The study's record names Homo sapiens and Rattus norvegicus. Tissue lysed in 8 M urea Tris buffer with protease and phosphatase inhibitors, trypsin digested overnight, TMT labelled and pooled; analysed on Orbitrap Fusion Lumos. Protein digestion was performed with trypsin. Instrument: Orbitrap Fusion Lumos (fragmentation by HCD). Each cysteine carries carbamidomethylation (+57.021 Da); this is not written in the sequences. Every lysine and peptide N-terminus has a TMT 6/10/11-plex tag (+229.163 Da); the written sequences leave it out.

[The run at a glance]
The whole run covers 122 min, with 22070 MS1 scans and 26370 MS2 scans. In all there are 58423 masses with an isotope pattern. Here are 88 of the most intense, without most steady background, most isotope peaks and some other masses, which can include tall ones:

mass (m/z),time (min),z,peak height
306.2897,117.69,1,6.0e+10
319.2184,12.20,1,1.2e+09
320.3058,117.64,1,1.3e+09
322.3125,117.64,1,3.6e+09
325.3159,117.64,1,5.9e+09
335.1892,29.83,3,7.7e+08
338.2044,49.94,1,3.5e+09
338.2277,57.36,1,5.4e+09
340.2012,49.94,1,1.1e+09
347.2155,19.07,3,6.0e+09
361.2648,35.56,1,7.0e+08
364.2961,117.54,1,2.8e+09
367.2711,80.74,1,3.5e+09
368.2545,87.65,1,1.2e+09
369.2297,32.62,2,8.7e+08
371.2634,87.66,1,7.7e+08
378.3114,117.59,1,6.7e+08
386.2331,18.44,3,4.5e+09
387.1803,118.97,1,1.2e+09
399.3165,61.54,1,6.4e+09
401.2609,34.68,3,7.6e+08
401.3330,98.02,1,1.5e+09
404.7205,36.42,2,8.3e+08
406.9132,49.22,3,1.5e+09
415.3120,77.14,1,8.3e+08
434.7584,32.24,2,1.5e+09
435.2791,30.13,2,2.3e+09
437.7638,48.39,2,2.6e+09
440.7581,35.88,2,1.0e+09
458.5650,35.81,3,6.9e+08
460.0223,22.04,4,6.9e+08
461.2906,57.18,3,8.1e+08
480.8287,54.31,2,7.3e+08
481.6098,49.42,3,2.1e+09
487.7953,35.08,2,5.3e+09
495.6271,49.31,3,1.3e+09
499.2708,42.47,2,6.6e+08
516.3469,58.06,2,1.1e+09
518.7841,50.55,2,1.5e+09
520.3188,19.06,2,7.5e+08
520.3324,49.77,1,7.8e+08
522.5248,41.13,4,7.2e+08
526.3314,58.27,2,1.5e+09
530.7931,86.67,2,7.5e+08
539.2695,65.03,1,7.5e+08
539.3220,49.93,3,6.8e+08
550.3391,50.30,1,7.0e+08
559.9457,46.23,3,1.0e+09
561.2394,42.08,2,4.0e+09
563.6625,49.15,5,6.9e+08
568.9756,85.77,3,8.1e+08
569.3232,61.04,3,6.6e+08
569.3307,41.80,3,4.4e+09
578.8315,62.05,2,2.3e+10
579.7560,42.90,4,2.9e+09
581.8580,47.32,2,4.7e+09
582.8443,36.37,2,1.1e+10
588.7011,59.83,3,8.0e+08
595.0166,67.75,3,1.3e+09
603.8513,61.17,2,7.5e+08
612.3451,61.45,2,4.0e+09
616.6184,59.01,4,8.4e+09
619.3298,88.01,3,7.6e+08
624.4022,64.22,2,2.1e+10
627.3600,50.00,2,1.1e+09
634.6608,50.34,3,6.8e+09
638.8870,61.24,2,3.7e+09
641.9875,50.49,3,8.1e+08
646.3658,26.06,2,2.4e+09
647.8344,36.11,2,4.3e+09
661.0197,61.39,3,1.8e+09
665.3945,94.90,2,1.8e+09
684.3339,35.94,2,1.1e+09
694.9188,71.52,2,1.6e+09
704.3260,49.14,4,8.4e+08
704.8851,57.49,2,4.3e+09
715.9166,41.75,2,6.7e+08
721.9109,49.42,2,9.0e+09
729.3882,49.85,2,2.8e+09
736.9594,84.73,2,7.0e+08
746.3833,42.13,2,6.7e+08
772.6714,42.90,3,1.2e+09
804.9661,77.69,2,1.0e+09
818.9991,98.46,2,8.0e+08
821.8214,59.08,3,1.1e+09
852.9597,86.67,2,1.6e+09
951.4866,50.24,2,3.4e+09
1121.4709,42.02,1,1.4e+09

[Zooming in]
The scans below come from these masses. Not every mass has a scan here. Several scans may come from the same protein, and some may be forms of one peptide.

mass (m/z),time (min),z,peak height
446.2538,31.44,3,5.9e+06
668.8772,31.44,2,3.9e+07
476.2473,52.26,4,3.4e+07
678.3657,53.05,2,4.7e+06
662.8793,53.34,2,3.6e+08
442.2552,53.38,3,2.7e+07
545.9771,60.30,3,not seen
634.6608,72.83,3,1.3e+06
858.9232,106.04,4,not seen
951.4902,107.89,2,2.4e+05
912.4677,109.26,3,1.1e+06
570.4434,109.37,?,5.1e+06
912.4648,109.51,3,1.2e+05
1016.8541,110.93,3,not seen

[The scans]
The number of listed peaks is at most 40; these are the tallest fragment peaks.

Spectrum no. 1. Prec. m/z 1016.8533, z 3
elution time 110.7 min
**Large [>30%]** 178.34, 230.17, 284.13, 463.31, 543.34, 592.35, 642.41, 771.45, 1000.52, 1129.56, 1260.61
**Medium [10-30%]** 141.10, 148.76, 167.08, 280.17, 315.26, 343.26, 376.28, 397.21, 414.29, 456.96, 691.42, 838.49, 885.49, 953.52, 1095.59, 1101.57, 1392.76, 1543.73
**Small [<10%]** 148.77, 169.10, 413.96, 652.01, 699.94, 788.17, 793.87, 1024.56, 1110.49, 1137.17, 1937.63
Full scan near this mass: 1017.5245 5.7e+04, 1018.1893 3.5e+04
Hits:
1. IAEVENDEMPADLPSLAADFVESK | 0.99
Fragment assignments: 376.28 is y1 | 463.31 is y2 | 592.35 is y3 | 691.42 is y4 | 838.49 is y5 | 953.52 is y6 | 1024.56 is y7 | 1095.59 is y8 | 1392.76 is y11 | 343.26 is b1 | 414.29 is b2 | 543.34 is b3 | 642.41 is b4 | 771.45 is b5 | 885.49 is b6 | 1000.52 is b7 | 1129.56 is b8 | 1260.61 is b9 | 1543.73 is b12 | 315.26 is a1 | 1101.57 is a8 | 141.10 is int PA-CO | 169.10 is int PA | 284.13 is int PAD | 397.21 is int PADL | 230.17 is cleaved tag

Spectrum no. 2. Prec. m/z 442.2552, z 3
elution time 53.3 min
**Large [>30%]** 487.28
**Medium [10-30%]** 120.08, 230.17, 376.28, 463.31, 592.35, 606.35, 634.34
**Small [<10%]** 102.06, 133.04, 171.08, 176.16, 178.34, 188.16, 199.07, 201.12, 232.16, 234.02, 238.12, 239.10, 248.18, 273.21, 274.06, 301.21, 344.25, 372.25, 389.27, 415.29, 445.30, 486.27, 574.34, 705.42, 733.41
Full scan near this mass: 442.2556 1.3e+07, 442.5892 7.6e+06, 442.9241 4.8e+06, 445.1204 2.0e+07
Relative to scan 1, this peptide measures about 1723.79 Da lighter. Recurring here: that scan's y1, y2 and y3.
Hits:
1. AADFVESK | 0.99
Fragment assignments: 376.28 is y1 | 463.31 is y2 | 232.16 is y2²⁺ | 592.35 is y3 | 301.21 is b1 | 372.25 is b2 | 487.28 is b3 | 634.34 is b4 | 733.41 is b5 | 445.30 is y2-H2O | 574.34 is y3-H2O | 273.21 is a1 | 344.25 is a2 | 606.35 is a4 | 705.42 is a5 | 102.06 is Imm-E | 120.08 is Imm-F | 230.17 is cleaved tag

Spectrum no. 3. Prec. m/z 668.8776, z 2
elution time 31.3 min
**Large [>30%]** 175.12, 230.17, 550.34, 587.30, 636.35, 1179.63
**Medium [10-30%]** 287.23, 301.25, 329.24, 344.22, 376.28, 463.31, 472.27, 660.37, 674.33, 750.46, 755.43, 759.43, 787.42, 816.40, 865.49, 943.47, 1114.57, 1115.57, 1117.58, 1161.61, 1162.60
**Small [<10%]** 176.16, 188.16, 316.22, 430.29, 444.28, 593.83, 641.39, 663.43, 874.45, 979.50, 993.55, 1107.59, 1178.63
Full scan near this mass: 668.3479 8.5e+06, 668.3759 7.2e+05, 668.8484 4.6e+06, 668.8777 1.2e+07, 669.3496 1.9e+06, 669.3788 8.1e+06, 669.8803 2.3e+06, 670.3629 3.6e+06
Hits:
1. NQDSISSK | 0.99
Fragment assignments: 376.28 is y1 | 463.31 is y2 | 550.34 is y3 | 663.43 is y4 | 750.46 is y5 | 865.49 is y6 | 993.55 is y7 | 344.22 is b1 | 472.27 is b2 | 587.30 is b3 | 674.33 is b4 | 787.42 is b5 | 874.45 is b6 | 943.47 is b7-H2O | 316.22 is a1 | 444.28 is a2 | 759.43 is a5 | 660.37 is precursor-NH3²⁺ | 230.17 is cleaved tag

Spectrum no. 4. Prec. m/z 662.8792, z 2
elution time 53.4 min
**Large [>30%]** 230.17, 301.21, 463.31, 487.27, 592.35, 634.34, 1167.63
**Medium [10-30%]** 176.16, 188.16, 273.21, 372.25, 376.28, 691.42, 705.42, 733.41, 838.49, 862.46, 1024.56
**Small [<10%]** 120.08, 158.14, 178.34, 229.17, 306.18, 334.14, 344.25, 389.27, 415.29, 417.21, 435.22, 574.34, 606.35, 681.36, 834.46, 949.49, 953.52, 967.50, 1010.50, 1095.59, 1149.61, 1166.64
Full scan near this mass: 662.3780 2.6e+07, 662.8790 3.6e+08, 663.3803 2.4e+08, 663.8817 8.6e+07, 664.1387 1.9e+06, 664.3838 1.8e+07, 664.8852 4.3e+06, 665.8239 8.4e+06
The same neutral mass as scan 2, in a different charge state and at about the same time. Shared peaks include that scan's b1, b2, b3, b4, b5, y1, y2 and y3.
Hits:
1. AADFVESK | 0.99
Fragment assignments: 376.28 is y1 | 463.31 is y2 | 592.35 is y3 | 691.42 is y4 | 838.49 is y5 | 953.52 is y6 | 1024.56 is y7 | 301.21 is b1 | 372.25 is b2 | 487.27 is b3 | 634.34 is b4 | 733.41 is b5 | 862.46 is b6 | 949.49 is b7 | 574.34 is y3-H2O | 273.21 is a1 | 344.25 is a2 | 606.35 is a4 | 705.42 is a5 | 834.46 is a6 | 334.14 is int ADF | 120.08 is Imm-F | 230.17 is cleaved tag

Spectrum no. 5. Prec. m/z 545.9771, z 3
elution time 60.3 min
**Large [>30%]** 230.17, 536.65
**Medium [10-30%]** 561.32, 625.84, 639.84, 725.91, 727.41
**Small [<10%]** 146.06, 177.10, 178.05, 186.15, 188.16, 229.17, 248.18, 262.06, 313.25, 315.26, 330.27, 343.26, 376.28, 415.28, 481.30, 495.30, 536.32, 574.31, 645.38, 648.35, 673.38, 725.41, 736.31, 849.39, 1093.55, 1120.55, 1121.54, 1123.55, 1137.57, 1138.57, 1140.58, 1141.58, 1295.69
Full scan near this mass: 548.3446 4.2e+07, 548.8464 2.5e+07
Hits:
1. LKECCE[Dehydrated]K | 0.30
2. IKECCE[Dehydrated]K | 0.10
3. none of these | 0.60
The I/L forms fit the peaks equally well.
Fragment assignments (best match): 376.28 is y1 | 343.26 is b1 | 415.28 is b3²⁺ | 495.30 is b4²⁺ | 315.26 is a1 | 230.17 is cleaved tag

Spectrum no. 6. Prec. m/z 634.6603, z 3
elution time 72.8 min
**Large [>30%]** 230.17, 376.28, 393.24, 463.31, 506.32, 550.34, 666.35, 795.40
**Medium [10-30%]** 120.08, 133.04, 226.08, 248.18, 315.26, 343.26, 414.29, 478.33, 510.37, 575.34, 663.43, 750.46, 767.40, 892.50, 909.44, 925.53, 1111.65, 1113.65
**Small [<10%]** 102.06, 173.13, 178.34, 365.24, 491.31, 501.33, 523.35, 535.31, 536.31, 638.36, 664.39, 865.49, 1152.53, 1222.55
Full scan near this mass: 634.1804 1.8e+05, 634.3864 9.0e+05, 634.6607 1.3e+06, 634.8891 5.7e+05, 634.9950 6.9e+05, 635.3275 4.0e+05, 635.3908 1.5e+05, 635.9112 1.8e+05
Relative to scan 3, the neutral mass is about 565.22 Da heavier. Shared peaks include scan 3's y1, y2, y3, y4, y5 and y6. Moved by the same mass: scan 3's b1 to 909.44 (b5 here), b3 to 1152.53 (b7 here).
Hits:
1. YICENQDSISSK | 0.99
Fragment assignments: 376.28 is y1 | 463.31 is y2 | 550.34 is y3 | 663.43 is y4 | 750.46 is y5 | 865.49 is y6 | 393.24 is b1 | 506.32 is b2 | 666.35 is b3 | 795.40 is b4 | 909.44 is b5 | 1152.53 is b7 | 365.24 is a1 | 478.33 is a2 | 638.36 is a3 | 767.40 is a4 | 102.06 is Imm-E | 133.04 is Imm-C(cam) | 230.17 is cleaved tag

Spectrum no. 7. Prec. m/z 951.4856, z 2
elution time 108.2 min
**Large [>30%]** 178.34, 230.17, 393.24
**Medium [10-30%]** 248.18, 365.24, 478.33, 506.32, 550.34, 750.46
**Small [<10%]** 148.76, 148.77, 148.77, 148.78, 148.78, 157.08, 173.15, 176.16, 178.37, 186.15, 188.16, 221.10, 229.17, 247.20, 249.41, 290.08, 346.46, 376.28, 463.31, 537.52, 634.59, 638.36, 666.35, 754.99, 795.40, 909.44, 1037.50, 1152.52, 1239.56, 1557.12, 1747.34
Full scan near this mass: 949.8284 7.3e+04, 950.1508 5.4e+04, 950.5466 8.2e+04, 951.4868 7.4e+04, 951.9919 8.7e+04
Same neutral mass as scan 6, at another charge, but 35 min later. Recurring here: that scan's b3, b4, b5, b7, y1, y2, y3 and y5.
Hits:
1. YICENQDSISSK | 0.99
Fragment assignments: 376.28 is y1 | 463.31 is y2 | 550.34 is y3 | 750.46 is y5 | 393.24 is b1 | 506.32 is b2 | 666.35 is b3 | 795.40 is b4 | 909.44 is b5 | 1037.50 is b6 | 1152.52 is b7 | 1239.56 is b8 | 365.24 is a1 | 478.33 is a2 | 638.36 is a3 | 290.08 is int CE | 230.17 is cleaved tag

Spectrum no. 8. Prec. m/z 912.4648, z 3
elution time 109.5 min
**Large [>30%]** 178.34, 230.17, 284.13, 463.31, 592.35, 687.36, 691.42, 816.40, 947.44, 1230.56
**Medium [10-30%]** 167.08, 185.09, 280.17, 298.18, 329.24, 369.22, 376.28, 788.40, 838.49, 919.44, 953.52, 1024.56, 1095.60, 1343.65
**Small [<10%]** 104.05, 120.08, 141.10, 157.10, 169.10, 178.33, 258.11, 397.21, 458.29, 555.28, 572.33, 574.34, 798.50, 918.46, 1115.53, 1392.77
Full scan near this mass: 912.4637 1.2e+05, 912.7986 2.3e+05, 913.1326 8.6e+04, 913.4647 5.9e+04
Compared with scan 1, this peptide measures about 313.17 Da lighter. The peaks in common include scan 1's y2, y3, y4, y5, y6, y7, y8 and y11. Shifted by that mass: scan 1's b4 to 329.24 (b1 here), b5 to 458.29 (b2 here), b6 to 572.33 (b3 here), b7 to 687.36 (b4 here), b8 to 816.40 (b5 here).
Hits:
1. VENDEMPADLPSLAADFVESK | 0.99
Fragment assignments: 376.28 is y1 | 463.31 is y2 | 592.35 is y3 | 691.42 is y4 | 838.49 is y5 | 953.52 is y6 | 1024.56 is y7 | 1095.60 is y8 | 1392.77 is y11 | 329.24 is b1 | 458.29 is b2 | 572.33 is b3 | 687.36 is b4 | 816.40 is b5 | 947.44 is b6 | 1115.53 is b8 | 1230.56 is b9 | 1343.65 is b10 | 574.34 is y3-H2O | 788.40 is a5 | 919.44 is a6 | 141.10 is int PA-CO | 157.10 is int PS-CO | 167.08 is int PS-H2O | 169.10 is int PA | 185.09 is int PS | 258.11 is int AAD | 280.17 is int LPS-H2O | 284.13 is int PAD | 298.18 is int LPS | 369.22 is int PSLA | 397.21 is int PADL | 555.28 is int PSLAAD | 104.05 is Imm-M | 120.08 is Imm-F | 230.17 is cleaved tag

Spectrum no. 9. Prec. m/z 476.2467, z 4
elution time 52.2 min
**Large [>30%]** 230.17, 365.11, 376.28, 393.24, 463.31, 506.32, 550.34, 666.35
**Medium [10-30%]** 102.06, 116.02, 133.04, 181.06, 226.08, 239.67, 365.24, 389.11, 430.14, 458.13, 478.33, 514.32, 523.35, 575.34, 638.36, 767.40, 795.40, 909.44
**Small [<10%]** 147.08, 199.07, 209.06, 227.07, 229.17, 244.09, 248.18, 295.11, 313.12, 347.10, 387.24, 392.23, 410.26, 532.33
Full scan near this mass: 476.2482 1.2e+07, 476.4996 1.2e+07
Same neutral mass as scan 7, in a different charge state, but 56 min earlier. Recurring here: that scan's b1, b2, b3, b4, b5, y1, y2 and y3.
Hits:
1. YICENQDSISSK | 0.99
Fragment assignments: 376.28 is y1 | 463.31 is y2 | 550.34 is y3 | 393.24 is b1 | 506.32 is b2 | 666.35 is b3 | 795.40 is b4 | 909.44 is b5 | 532.33 is y3-H2O | 365.24 is a1 | 478.33 is a2 | 638.36 is a3 | 767.40 is a4 | 226.08 is int EN-H2O | 244.09 is int EN | 102.06 is Imm-E | 133.04 is Imm-C(cam) | 230.17 is cleaved tag

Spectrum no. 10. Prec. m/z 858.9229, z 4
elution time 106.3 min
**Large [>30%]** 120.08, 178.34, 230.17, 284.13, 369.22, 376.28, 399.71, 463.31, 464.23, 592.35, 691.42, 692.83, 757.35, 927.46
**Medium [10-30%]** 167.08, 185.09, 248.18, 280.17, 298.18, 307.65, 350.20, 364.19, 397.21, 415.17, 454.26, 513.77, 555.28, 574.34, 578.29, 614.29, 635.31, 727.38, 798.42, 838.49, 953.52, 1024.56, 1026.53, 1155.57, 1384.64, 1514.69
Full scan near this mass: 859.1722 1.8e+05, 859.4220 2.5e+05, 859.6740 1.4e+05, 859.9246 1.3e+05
Relative to scan 1, the neutral mass is about 384.12 Da heavier. Recurring here: scan 1's y1, y2, y3, y4, y5, y6 and y7. Moved by the same mass: that scan's b1 to 727.38 (b4 here), b2 to 798.42 (b5 here), b3 to 927.46 (b6 here), b4 to 1026.53 (b7 here), b5 to 1155.57 (b8 here).
Hits:
1. SHCIAEVENDEMPADLPSLAADFVESK | 0.99
Fragment assignments: 376.28 is y1 | 463.31 is y2 | 592.35 is y3 | 691.42 is y4 | 838.49 is y5 | 953.52 is y6 | 1024.56 is y7 | 454.26 is b2 | 614.29 is b3 | 307.65 is b3²⁺ | 727.38 is b4 | 364.19 is b4²⁺ | 798.42 is b5 | 399.71 is b5²⁺ | 927.46 is b6 | 464.23 is b6²⁺ | 1026.53 is b7 | 513.77 is b7²⁺ | 1155.57 is b8 | 578.29 is b8²⁺ | 635.31 is b9²⁺ | 1384.64 is b10 | 692.83 is b10²⁺ | 757.35 is b11²⁺ | 574.34 is y3-H2O | 167.08 is int PS-H2O | 185.09 is int PS | 280.17 is int LPS-H2O | 284.13 is int PAD | 298.18 is int LPS | 369.22 is int PSLA | 397.21 is int PADL | 415.17 is int MPAD | 555.28 is int PSLAAD | 120.08 is Imm-F | 230.17 is cleaved tag

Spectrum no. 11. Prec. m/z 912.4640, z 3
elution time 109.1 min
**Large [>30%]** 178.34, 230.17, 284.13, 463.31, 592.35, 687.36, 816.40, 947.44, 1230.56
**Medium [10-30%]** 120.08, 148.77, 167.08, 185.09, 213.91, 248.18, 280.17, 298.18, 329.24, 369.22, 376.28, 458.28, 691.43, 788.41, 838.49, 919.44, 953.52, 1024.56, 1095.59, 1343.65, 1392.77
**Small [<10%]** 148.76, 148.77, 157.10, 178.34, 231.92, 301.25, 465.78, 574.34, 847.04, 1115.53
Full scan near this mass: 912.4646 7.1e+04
The same precursor as scan 8 and at about the same time. Recurring here: that scan's y2, y3, y4, y5, y6, y7, y8 and y11.
Hits:
1. VENDEMPADLPSLAADFVESK | 0.99
Fragment assignments: 376.28 is y1 | 463.31 is y2 | 592.35 is y3 | 691.43 is y4 | 838.49 is y5 | 953.52 is y6 | 1024.56 is y7 | 1095.59 is y8 | 1392.77 is y11 | 329.24 is b1 | 458.28 is b2 | 687.36 is b4 | 816.40 is b5 | 947.44 is b6 | 1115.53 is b8 | 1230.56 is b9 | 1343.65 is b10 | 574.34 is y3-H2O | 301.25 is a1 | 788.41 is a5 | 919.44 is a6 | 157.10 is int PS-CO | 167.08 is int PS-H2O | 185.09 is int PS | 280.17 is int LPS-H2O | 284.13 is int PAD | 298.18 is int LPS | 369.22 is int PSLA | 120.08 is Imm-F | 230.17 is cleaved tag

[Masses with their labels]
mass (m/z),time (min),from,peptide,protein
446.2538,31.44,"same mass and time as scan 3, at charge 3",NQDSISSK,ALB
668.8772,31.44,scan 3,NQDSISSK,ALB
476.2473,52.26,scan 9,YICENQDSISSK,ALB
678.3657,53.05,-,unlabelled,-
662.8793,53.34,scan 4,AADFVESK,ALB
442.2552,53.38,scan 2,AADFVESK,ALB
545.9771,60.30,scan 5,LKECCE[Dehydrated]K (only a guess),"ALB (or a close relative), if the peptide is right"
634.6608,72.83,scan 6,YICENQDSISSK,ALB
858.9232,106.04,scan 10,SHCIAEVENDEMPADLPSLAADFVESK,ALB
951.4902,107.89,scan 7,YICENQDSISSK,ALB
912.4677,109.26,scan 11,VENDEMPADLPSLAADFVESK,ALB
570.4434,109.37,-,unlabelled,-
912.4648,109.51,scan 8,VENDEMPADLPSLAADFVESK,ALB
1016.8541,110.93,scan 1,IAEVENDEMPADLPSLAADFVESK,ALB

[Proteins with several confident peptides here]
- Scans 1, 2, 3, 4, 6, 7, 8, 9, 10 and 11: 6 peptides of Albumin (ALB, P02768, Homo sapiens). These scans cover residues 287-298 and 311-337 of its 609 residues. Scan 5 may belong here too.